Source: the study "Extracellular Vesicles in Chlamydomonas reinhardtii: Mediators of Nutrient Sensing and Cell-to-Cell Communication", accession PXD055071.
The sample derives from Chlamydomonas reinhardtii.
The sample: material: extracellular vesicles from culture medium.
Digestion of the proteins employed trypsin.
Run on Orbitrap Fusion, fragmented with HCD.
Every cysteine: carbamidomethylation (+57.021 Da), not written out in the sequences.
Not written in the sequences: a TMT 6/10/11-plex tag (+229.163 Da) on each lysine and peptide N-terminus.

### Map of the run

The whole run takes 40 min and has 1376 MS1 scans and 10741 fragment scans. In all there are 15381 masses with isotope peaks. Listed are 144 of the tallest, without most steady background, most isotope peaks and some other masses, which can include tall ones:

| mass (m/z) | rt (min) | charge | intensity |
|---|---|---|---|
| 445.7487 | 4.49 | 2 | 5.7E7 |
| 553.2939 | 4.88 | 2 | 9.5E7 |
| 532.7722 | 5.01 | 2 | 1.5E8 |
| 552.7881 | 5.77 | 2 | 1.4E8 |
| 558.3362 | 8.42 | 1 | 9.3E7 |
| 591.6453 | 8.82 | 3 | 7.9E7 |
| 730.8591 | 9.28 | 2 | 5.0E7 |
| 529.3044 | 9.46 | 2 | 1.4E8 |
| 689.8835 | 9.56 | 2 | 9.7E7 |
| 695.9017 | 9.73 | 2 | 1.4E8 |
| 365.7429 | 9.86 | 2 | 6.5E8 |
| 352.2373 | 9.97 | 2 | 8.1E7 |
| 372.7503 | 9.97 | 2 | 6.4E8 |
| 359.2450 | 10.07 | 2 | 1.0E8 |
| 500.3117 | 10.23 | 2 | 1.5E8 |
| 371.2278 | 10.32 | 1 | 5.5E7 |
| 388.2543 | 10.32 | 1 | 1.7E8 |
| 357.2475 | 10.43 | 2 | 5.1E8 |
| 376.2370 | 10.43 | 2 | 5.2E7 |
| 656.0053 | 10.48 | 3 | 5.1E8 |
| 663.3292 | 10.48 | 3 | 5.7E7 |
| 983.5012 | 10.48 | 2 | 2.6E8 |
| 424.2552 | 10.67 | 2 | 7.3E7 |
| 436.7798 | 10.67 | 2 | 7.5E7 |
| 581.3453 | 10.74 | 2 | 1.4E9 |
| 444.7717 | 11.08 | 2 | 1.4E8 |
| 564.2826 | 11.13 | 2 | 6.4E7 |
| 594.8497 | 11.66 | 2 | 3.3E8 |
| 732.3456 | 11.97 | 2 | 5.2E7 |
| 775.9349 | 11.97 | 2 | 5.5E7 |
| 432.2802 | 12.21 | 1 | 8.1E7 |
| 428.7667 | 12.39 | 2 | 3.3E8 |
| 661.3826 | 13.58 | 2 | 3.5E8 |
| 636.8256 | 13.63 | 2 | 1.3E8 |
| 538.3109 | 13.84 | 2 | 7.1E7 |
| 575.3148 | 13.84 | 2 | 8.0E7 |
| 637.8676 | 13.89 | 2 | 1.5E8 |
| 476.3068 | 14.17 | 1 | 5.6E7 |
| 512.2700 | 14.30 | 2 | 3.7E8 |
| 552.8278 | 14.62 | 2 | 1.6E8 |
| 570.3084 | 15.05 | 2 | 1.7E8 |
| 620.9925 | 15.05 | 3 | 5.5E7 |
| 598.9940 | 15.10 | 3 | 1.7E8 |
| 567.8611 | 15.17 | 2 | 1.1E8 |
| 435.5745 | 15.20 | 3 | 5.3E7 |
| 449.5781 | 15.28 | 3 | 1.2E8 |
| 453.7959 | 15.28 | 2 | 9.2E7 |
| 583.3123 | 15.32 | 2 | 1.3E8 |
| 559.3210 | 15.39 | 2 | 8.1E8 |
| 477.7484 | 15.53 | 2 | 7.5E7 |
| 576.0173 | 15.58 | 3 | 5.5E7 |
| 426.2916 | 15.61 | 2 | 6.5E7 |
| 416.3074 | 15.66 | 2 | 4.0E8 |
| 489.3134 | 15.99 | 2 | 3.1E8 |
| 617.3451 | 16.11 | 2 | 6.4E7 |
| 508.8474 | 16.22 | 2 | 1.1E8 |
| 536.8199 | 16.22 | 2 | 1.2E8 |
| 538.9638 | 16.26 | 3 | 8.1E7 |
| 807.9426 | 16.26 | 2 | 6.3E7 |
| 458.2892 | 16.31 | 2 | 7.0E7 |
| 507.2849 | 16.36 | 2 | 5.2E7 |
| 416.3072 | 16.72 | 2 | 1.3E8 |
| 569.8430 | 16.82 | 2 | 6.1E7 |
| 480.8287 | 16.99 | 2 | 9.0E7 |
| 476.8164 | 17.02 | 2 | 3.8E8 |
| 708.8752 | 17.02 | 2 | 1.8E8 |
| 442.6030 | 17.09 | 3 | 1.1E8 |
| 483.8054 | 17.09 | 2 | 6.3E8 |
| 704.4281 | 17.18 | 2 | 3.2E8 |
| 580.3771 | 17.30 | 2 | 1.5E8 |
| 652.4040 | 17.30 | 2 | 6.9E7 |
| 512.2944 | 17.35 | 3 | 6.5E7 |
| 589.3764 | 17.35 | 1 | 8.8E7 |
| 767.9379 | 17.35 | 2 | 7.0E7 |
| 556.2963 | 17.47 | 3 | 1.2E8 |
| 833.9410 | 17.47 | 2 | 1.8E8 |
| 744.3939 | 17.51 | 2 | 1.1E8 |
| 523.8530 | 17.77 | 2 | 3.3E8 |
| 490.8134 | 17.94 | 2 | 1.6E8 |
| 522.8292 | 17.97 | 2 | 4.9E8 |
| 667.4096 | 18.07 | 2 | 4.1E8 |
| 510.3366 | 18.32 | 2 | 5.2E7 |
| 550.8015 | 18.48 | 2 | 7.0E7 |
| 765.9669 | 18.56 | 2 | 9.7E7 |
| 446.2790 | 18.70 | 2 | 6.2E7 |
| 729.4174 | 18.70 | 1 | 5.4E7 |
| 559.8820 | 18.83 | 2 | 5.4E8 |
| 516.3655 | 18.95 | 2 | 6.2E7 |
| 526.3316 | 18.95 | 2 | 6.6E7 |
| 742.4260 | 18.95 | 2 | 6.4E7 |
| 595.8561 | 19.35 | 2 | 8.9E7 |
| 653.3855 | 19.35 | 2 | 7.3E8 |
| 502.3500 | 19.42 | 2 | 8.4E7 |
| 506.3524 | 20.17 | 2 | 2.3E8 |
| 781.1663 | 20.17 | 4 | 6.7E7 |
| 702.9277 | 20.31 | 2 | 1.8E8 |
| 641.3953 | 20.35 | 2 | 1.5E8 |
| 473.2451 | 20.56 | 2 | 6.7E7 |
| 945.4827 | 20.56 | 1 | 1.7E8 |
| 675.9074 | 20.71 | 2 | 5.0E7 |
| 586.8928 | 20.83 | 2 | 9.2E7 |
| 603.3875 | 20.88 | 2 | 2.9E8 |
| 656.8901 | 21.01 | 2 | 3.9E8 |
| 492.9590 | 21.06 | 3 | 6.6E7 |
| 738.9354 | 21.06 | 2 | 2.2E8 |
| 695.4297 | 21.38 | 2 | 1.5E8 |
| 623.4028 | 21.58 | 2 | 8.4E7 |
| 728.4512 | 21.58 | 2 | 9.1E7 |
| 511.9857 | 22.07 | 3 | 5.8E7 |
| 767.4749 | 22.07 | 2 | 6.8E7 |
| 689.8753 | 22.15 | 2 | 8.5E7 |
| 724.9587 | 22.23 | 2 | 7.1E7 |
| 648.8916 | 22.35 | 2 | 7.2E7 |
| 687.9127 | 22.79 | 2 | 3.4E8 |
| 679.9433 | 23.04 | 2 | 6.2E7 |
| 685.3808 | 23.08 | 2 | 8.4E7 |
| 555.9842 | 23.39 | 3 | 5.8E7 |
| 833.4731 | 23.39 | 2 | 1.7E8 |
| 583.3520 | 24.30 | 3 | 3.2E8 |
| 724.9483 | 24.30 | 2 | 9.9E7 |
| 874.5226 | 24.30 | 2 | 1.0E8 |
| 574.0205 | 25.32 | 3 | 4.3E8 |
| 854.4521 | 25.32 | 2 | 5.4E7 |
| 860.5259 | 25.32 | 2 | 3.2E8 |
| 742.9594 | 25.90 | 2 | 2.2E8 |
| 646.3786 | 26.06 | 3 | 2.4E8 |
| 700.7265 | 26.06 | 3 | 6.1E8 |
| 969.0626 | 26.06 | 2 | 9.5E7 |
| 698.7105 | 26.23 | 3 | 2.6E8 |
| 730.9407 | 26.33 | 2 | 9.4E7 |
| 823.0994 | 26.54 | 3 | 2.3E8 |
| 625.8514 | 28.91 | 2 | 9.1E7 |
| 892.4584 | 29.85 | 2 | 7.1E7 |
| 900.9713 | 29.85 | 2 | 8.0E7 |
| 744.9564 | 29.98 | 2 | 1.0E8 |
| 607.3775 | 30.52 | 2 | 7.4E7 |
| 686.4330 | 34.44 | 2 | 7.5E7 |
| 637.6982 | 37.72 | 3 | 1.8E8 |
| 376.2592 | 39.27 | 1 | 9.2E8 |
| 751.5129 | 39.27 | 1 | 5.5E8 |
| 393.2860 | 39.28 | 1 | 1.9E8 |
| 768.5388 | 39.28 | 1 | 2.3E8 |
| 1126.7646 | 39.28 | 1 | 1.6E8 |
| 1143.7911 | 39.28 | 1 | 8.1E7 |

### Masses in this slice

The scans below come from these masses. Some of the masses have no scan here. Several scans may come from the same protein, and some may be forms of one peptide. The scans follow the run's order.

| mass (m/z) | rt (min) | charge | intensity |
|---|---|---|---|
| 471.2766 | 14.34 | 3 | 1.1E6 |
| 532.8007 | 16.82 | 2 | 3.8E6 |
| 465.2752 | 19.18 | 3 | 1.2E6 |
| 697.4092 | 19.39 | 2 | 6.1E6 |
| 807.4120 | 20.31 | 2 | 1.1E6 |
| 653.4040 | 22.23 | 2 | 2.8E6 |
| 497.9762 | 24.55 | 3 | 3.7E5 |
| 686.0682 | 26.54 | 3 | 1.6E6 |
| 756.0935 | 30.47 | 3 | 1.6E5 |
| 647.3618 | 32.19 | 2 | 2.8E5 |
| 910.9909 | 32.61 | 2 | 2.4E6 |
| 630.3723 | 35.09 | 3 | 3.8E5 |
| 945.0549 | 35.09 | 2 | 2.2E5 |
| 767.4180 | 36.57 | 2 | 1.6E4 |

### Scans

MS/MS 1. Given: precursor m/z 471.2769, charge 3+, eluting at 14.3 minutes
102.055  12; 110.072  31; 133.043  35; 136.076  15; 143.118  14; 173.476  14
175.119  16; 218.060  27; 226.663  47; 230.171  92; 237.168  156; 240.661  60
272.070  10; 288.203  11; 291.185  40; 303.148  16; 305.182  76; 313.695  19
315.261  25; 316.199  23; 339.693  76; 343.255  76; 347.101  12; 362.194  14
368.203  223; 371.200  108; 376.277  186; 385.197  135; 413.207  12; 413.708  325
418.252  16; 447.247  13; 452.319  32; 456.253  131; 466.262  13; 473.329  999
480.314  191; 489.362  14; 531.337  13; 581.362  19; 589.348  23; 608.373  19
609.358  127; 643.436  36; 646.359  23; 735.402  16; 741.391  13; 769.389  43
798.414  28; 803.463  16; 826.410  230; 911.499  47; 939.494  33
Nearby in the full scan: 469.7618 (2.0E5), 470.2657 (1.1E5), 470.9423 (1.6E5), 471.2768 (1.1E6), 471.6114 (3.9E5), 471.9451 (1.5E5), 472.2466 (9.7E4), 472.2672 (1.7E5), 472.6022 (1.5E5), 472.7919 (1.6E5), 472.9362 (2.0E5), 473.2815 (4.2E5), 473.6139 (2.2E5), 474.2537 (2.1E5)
Annotation:
376.28: y1 +K
473.33: y2 +P
237.17: y2++
643.44: y4 +GI
803.46: y5 +C
343.26: b1 +L
480.31: b2 +H
240.66: b2++
609.36: b3 +E
305.18: b3++
769.39: b4 +C
385.20: b4++
826.41: b5 +G
413.71: b5++
939.49: b6 +I
315.26: a1
452.32: a2
581.36: a3
741.39: a4
798.41: a5
911.50: a6
218.06: int. CG
347.10: int. ECG
102.06: immonium E
110.07: immonium H
133.04: immonium C(cam)
230.17: tag ion
Top hit: LHECGIPK (almost certain)
Source protein: DNA-directed RNA polymerase subunit (rpoC1, A0A218N8D6)

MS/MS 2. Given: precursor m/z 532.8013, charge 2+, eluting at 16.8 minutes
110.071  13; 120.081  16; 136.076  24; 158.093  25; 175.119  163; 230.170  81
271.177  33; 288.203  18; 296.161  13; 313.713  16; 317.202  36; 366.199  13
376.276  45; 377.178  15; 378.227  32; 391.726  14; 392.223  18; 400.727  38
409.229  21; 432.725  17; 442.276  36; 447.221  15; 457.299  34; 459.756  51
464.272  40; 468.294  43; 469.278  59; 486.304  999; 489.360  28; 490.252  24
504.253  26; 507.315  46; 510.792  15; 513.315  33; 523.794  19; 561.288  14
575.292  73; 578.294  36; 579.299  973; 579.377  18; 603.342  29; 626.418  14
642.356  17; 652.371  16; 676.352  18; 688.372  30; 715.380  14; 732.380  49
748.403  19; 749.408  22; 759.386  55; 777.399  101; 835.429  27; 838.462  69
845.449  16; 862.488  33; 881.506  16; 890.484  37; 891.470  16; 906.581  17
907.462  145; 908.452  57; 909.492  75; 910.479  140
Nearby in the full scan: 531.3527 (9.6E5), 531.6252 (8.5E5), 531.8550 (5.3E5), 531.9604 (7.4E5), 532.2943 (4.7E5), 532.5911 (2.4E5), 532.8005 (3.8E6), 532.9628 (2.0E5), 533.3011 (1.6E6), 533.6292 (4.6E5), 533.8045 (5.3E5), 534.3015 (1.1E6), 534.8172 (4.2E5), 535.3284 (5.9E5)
Annotation:
175.12: y1 +R
288.20: y2 +L
486.30: y4 +PT
748.40: y6 +FD
317.20: b1 +S
464.27: b2 +F
579.30: b3 +D
676.35: b4 +P
777.40: b5 +T
890.48: b6 +L
158.09: y1-NH3
271.18: y2-NH3
468.29: y4-H2O
469.28: y4-NH3
561.29: b3-H2O
759.39: b5-H2O
749.41: a5
862.49: a6
523.79: p-H2O++
120.08: immonium F
230.17: tag ion
Top hit: SFDPTLR (almost certain)
Source protein: SPARK domain-containing protein (CHLRE_14g618550v5, A0A2K3CXS2)

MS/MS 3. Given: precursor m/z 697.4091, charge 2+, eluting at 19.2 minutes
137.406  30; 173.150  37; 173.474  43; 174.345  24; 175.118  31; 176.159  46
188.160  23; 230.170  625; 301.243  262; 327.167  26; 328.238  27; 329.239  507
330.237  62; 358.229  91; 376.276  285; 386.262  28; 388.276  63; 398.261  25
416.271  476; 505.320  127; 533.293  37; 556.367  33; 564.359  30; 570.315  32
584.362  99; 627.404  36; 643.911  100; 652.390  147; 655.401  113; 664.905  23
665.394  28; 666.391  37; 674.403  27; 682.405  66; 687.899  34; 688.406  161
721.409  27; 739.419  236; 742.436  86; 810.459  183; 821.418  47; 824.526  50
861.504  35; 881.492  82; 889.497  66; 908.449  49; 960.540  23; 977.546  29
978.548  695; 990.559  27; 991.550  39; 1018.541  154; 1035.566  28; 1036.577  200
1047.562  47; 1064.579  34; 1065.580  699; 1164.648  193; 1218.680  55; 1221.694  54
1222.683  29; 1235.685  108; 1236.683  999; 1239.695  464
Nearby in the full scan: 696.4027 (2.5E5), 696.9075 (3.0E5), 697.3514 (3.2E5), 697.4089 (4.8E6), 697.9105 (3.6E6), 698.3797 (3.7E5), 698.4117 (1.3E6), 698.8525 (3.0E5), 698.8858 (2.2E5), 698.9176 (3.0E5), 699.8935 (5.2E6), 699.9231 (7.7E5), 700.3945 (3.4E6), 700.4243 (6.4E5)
Annotation:
376.28: y1 +K
505.32: y2 +E
652.39: y3 +F
739.42: y4 +S
810.46: y5 +A
881.49: y6 +A
978.55: y7 +P
1065.58: y8 +S
533.29: y8++
329.24: b1 +V
416.27: b2 +S
584.36: b4 +PA
655.40: b5 +A
742.44: b6 +S
889.50: b7 +F
1018.54: b8 +E
721.41: y4-H2O
960.54: y7-H2O
1047.56: y8-H2O
398.26: b2-H2O
301.24: a1
388.28: a2
556.37: a4
627.40: a5
861.50: a7
688.41: p-H2O++
327.17: int. SPAA
230.17: tag ion
Top hit: VSPAASFEK (almost certain)
Source protein: Acyl carrier protein (CHLRE_16g673109v5, Q6UKY4)

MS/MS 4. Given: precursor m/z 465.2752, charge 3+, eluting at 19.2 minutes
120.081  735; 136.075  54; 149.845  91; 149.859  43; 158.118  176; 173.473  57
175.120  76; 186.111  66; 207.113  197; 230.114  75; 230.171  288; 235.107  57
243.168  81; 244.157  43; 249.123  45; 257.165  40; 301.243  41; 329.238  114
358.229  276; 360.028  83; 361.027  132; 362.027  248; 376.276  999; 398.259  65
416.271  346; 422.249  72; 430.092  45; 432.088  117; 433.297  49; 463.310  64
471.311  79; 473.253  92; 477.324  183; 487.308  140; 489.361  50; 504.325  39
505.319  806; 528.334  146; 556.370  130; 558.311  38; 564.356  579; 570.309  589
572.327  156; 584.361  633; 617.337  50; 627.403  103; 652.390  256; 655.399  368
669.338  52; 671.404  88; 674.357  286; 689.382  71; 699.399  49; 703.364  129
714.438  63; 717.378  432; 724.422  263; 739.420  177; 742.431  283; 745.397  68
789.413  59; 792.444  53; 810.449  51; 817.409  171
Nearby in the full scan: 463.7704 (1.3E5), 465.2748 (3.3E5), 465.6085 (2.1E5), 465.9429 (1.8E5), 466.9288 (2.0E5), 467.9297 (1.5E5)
Same neutral mass as scan 3, in a different charge state and at about the same time. Shared peaks include scan 3's b4, b5, b6, y1, y2, y3, y4 and y5.
Annotation:
376.28: y1 +K
505.32: y2 +E
652.39: y3 +F
739.42: y4 +S
810.45: y5 +A
329.24: b1 +V
416.27: b2 +S
584.36: b4 +PA
655.40: b5 +A
742.43: b6 +S
487.31: y2-H2O
244.16: y2-H2O++
792.44: y5-H2O
398.26: b2-H2O
724.42: b6-H2O
301.24: a1
556.37: a4
627.40: a5
714.44: a6
207.11: int. SF-CO
230.11: int. AAS
235.11: int. SF
120.08: immonium F
230.17: tag ion
Top hit: VSPAASFEK (almost certain)
Source protein: Acyl carrier protein (CHLRE_16g673109v5, Q6UKY4)

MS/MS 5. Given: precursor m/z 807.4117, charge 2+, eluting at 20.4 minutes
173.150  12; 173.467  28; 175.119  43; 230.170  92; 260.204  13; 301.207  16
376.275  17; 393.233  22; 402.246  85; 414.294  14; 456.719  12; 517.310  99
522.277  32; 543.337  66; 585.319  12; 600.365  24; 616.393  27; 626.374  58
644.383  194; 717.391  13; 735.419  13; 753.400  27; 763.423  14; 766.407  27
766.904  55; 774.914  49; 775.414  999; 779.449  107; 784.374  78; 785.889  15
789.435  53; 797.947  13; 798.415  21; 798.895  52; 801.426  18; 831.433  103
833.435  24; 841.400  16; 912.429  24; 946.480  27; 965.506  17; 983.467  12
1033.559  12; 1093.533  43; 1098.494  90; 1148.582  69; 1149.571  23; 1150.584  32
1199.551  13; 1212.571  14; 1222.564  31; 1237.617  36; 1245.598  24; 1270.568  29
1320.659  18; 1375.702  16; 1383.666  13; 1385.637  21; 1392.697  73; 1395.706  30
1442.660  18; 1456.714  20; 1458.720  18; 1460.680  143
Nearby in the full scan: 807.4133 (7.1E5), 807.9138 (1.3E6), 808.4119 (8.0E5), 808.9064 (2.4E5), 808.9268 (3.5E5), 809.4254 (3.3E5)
Annotation:
175.12: y1 +R
402.25: y3 +LN
717.39: y6 +ISD
965.51: y8 +FT
1150.58: y10 +GQ
1237.62: y11 +S
1212.57: b9
585.32: b4-CH4SO
833.44: b6-CH4SO
1033.56: b8-CH4SO
1148.58: b9-CH4SO
1375.70: b11-CH4SO
775.41: p-CH4SO++
798.90: p-NH3++
230.17: tag ion
Top hit: M[+15.9949]SGQFTISDLNR (highly likely)
Source protein: DNA-directed RNA polymerase subunit (rpoC1, A0A218N8D6)

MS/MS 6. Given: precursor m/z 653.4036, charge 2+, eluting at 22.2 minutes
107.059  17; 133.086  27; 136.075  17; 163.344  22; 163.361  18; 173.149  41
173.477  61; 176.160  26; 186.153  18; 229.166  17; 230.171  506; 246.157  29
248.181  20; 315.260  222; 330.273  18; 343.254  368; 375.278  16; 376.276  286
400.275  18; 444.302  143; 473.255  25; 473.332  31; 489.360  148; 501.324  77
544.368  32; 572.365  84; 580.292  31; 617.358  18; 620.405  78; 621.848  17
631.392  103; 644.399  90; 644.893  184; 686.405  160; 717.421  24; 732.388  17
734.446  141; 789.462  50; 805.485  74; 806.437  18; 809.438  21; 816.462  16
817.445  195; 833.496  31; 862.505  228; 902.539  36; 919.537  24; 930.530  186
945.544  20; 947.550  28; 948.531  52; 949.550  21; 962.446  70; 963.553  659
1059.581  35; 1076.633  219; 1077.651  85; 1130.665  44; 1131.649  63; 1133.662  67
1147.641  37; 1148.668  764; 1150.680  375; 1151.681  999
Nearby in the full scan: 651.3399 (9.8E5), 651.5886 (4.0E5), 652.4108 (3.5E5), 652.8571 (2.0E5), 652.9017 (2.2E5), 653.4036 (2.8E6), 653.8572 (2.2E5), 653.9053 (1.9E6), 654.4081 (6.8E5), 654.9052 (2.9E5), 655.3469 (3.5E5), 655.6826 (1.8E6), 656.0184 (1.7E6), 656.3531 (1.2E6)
Annotation:
376.28: y1 +K
489.36: y2 +L
620.41: y3 +M
734.45: y4 +N
805.49: y5 +A
862.51: y6 +G
963.55: y7 +T
343.25: b1 +I
444.30: b2 +T
501.32: b3 +G
572.37: b4 +A
686.41: b5 +N
817.45: b6 +M
930.53: b7 +L
717.42: y4-NH3
945.54: y7-H2O
315.26: a1
473.33: a3
544.37: a4
902.54: a7
644.40: p-H2O++
644.89: p-NH3++
230.17: tag ion
Top hit: ITGANMLK (almost certain)
Source protein: Pherophorin domain-containing protein (CHLRE_06g254100v5, A0A2K3DM66)

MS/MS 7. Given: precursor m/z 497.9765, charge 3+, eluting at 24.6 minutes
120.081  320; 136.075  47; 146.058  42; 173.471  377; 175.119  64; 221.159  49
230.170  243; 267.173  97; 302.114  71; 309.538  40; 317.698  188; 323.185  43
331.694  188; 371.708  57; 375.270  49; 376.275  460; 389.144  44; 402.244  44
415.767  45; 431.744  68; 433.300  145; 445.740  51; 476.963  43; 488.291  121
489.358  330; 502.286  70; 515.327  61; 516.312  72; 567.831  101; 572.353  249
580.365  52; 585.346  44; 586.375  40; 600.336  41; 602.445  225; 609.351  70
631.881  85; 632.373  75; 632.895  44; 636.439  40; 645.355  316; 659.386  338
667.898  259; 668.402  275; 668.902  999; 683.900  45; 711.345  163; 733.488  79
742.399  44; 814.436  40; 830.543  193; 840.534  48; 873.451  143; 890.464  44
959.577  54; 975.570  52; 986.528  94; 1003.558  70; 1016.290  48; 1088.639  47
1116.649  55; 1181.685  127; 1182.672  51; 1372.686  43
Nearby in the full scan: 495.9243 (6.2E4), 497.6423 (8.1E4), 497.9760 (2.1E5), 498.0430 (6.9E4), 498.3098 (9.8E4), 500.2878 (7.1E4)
Annotation:
376.28: y1 +K
489.36: y2 +I
602.45: y3 +L
733.49: y4 +M
830.54: y5 +P
415.77: y5++
959.58: y6 +E
267.17: b2++ +FR
331.69: b3++ +E
890.46: b5 +PM
445.74: b5++
1003.56: b6 +L
502.29: b6++
1116.65: b7 +I
515.33: b2-H2O
516.31: b2-NH3
645.36: b3-NH3
323.19: b3-NH3++
742.40: b4-NH3
371.71: b4-NH3++
873.45: b5-NH3
986.53: b6-NH3
1088.64: a7
120.08: immonium F
230.17: tag ion
Top hit: FREPMLIK (almost certain)
Source protein: 4Fe-4S ferredoxin-type domain-containing protein (CHLRE_03g204450v5, A0A2K3DZ46)

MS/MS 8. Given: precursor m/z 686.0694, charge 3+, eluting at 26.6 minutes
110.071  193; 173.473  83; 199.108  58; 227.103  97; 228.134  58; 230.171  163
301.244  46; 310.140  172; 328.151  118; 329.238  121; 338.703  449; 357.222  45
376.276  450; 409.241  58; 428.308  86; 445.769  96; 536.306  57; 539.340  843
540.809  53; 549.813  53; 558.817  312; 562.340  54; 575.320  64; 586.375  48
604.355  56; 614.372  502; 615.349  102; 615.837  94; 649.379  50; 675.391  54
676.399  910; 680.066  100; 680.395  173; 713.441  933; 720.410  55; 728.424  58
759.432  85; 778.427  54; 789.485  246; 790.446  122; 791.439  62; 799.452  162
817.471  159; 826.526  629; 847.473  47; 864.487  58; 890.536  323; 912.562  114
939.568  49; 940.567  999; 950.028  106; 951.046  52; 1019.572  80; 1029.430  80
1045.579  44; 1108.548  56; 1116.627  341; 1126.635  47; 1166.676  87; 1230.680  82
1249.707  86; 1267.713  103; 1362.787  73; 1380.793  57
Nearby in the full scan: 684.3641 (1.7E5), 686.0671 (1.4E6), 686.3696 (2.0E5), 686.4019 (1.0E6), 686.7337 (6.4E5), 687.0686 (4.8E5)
Annotation:
376.28: y1 +K
539.34: y2 +Y
676.40: y3 +H
338.70: y3++
789.49: y4 +I
890.54: y5 +T
445.77: y5++
1019.57: y6 +E
1116.63: y7 +P
558.82: y7++
1230.68: y8 +N
615.84: y8++
864.49: y13++
329.24: b1 +V
428.31: b2 +V
614.37: b4 +GE
713.44: b5 +V
826.53: b6 +I
940.57: b7 +N
1267.71: b10 +PET
1380.79: b11 +I
759.43: b12++ +H
549.81: y7-H2O++
1249.71: b10-H2O
1362.79: b11-H2O
301.24: a1
586.38: a4
680.07: p-H2O+++
680.40: p-NH3+++
199.11: int. PE-CO
227.10: int. PE
228.13: int. IN
310.14: int. PET-H2O
328.15: int. PET
110.07: immonium H
230.17: tag ion
Top hit: VVGEVINPETIHYK (almost certain)
Source protein: DNA-directed RNA polymerase subunit (rpoC1, A0A218N8D6)

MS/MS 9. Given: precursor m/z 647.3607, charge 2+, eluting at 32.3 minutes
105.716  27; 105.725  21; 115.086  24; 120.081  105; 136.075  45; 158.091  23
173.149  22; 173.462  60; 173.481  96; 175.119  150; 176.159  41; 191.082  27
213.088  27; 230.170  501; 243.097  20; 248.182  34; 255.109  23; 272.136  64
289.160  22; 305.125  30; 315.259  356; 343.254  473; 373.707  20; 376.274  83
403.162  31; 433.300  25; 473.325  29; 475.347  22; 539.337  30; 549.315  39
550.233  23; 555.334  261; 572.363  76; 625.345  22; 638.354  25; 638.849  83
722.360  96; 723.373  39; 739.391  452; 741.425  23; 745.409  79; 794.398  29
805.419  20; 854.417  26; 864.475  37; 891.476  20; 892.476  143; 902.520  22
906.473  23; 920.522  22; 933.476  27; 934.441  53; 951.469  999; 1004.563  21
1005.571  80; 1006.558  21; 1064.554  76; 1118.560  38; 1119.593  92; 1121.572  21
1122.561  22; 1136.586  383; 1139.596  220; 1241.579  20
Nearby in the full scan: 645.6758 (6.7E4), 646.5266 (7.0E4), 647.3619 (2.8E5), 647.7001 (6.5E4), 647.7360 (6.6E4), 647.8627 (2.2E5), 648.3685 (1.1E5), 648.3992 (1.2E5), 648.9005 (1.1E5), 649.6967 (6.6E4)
Annotation:
175.12: y1 +R
289.16: y2 +N
549.32: y4 +FL
739.39: y5 +W[+3.9949]
854.42: y6 +D
951.47: y7 +P
343.25: b1 +I
555.33: b3 +PD
745.41: b4 +W[+3.9949]
892.48: b5 +F
158.09: y1-NH3
272.14: y2-NH3
722.36: y5-NH3
934.44: y7-NH3
315.26: a1
638.35: p-H2O++
638.85: p-NH3++
213.09: int. PD
403.16: int. PDW[+3.9949]
550.23: int. PDW[+3.9949]F
120.08: immonium F
230.17: tag ion
Top hit: IPDW[+3.9949]FLNR (highly likely)
Source protein: Small ribosomal subunit protein uS13 (RPS18, P49202)

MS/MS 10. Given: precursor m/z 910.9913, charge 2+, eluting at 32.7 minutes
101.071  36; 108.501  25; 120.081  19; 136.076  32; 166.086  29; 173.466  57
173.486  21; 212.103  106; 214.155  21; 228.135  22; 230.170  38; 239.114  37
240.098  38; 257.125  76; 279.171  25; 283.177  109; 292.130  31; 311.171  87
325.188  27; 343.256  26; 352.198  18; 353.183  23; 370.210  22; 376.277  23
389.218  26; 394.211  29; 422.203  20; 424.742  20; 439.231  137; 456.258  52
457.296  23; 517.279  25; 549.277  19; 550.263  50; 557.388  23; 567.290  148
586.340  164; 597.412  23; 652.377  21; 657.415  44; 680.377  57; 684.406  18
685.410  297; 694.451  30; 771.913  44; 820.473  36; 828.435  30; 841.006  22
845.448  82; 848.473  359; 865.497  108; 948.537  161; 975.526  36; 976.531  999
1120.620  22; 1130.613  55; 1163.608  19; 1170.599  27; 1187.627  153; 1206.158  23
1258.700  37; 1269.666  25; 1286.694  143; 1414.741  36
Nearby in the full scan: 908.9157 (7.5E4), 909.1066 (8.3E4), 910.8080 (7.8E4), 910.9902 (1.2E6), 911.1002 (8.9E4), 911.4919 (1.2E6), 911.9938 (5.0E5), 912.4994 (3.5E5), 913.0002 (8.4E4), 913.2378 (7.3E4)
Annotation:
166.09: y1 +F
279.17: y2 +I
845.45: y8
343.26: b1 +L
457.30: b2 +N
586.34: b3 +E
685.41: b4 +V
848.47: b5 +Y
976.53: b6 +Q
1130.61: b8 +PG
1187.63: b9 +G
1286.69: b10 +V
389.22: y3-H2O
517.28: y4-H2O
1170.60: b9-NH3
1269.67: b10-NH3
657.42: a4
820.47: a5
948.54: a6
1258.70: a10
212.10: int. PGG
228.14: int. VQ
257.13: int. QQ
292.13: int. YQ
311.17: int. PGGV
370.21: int. QQI
439.23: int. PGGVQ
567.29: int. PGGVQQ
101.07: immonium Q
120.08: immonium F
136.08: immonium Y
230.17: tag ion
Top hit: LNEVYQPGGVQQIF (almost certain)
Source protein: 4Fe-4S ferredoxin-type domain-containing protein (CHLRE_03g204450v5, A0A2K3DZ46)

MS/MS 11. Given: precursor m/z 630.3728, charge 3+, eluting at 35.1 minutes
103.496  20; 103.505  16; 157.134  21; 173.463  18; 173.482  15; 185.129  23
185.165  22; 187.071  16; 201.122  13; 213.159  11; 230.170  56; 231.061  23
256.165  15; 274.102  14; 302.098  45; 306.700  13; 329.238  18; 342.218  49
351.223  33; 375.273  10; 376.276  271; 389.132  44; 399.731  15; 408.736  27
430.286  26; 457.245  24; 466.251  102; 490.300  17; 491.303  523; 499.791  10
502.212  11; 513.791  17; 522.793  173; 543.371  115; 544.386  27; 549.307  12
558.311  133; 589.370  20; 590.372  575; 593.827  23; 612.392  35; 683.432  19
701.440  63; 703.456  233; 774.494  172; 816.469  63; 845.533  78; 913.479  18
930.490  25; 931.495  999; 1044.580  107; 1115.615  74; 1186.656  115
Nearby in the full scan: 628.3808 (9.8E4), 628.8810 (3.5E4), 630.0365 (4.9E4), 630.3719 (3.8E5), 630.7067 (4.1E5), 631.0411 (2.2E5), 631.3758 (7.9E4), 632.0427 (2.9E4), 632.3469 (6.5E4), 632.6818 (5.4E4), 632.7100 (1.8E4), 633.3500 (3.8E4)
Annotation:
376.28: y1 +K
491.30: y2 +D
590.37: y3 +V
703.46: y4 +L
774.49: y5 +A
845.53: y6 +A
329.24: b1 +V
430.29: b2 +T
543.37: b3 +L
701.44: b5 +SA
816.47: b6 +D
931.50: b7 +D
1044.58: b8 +L
1115.62: b9 +A
1186.66: b10 +A
612.39: b4-H2O
683.43: b5-H2O
913.48: b7-H2O
157.13: int. LA-CO
185.13: int. LA
185.17: int. LV-CO
187.07: int. AD
201.12: int. LS
213.16: int. LV
231.06: int. DD
256.17: int. LAA
274.10: int. SAD
302.10: int. ADD
389.13: int. SADD
230.17: tag ion
Top hit: VTLSADDLAALVDK (almost certain)
Source protein: DUF1421 domain-containing protein (CHLRE_13g590650v5, A0A2K3D123)

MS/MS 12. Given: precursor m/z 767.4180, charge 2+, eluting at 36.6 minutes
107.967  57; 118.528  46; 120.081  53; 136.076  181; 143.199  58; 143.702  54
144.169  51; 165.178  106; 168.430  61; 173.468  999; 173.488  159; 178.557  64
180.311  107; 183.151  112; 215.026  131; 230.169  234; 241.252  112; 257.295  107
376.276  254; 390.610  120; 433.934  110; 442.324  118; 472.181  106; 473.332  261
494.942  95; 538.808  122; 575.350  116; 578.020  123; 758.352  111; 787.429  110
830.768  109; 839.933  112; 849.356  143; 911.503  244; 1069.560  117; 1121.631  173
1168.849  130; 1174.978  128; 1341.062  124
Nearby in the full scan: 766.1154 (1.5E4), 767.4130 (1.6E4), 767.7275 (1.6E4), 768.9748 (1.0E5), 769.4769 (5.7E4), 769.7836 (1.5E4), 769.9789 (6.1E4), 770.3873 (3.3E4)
Annotation: no assignments
Top hit: unidentified

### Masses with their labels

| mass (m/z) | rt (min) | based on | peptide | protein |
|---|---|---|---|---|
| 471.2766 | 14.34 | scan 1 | LHECGIPK | rpoC1 |
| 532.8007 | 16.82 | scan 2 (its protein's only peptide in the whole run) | SFDPTLR | SPARK domain-containing protein (A0A2K3CXS2) (rests on one peptide) |
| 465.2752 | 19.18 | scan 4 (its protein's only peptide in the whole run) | VSPAASFEK | Acyl carrier protein (Q6UKY4) (rests on one peptide) |
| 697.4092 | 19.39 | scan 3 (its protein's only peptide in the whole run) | VSPAASFEK | Acyl carrier protein (Q6UKY4) (rests on one peptide) |
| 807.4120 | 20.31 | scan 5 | M[+15.9949]SGQFTISDLNR | rpoC1 |
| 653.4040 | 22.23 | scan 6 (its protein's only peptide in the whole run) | ITGANMLK | Pherophorin domain-containing protein (A0A2K3DM66) (rests on one peptide) |
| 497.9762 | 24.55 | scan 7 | FREPMLIK | 4Fe-4S ferredoxin-type domain-containing protein (A0A2K3DZ46) |
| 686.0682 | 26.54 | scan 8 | VVGEVINPETIHYK | rpoC1 |
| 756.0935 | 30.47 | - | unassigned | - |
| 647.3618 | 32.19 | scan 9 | IPDW[+3.9949]FLNR | RPS18 |
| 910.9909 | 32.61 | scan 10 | LNEVYQPGGVQQIF | 4Fe-4S ferredoxin-type domain-containing protein (A0A2K3DZ46) |
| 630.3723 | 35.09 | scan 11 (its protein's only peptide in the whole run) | VTLSADDLAALVDK | DUF1421 domain-containing protein (A0A2K3D123) (rests on one peptide) |
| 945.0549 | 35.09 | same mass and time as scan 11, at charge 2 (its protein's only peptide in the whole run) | VTLSADDLAALVDK | DUF1421 domain-containing protein (A0A2K3D123) (rests on one peptide) |
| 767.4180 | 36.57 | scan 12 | unassigned | - |

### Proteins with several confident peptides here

- Scans 1, 5 and 8: 3 peptides of DNA-directed RNA polymerase subunit (rpoC1, A0A218N8D6). These scans cover residues 247-260, 1444-1455 and 1554-1561 of its 1932 residues.
- Scans 7 and 10: 2 peptides of 4Fe-4S ferredoxin-type domain-containing protein (CHLRE_03g204450v5, A0A2K3DZ46). These scans cover residues 638-645 and 649-662 of its 877 residues.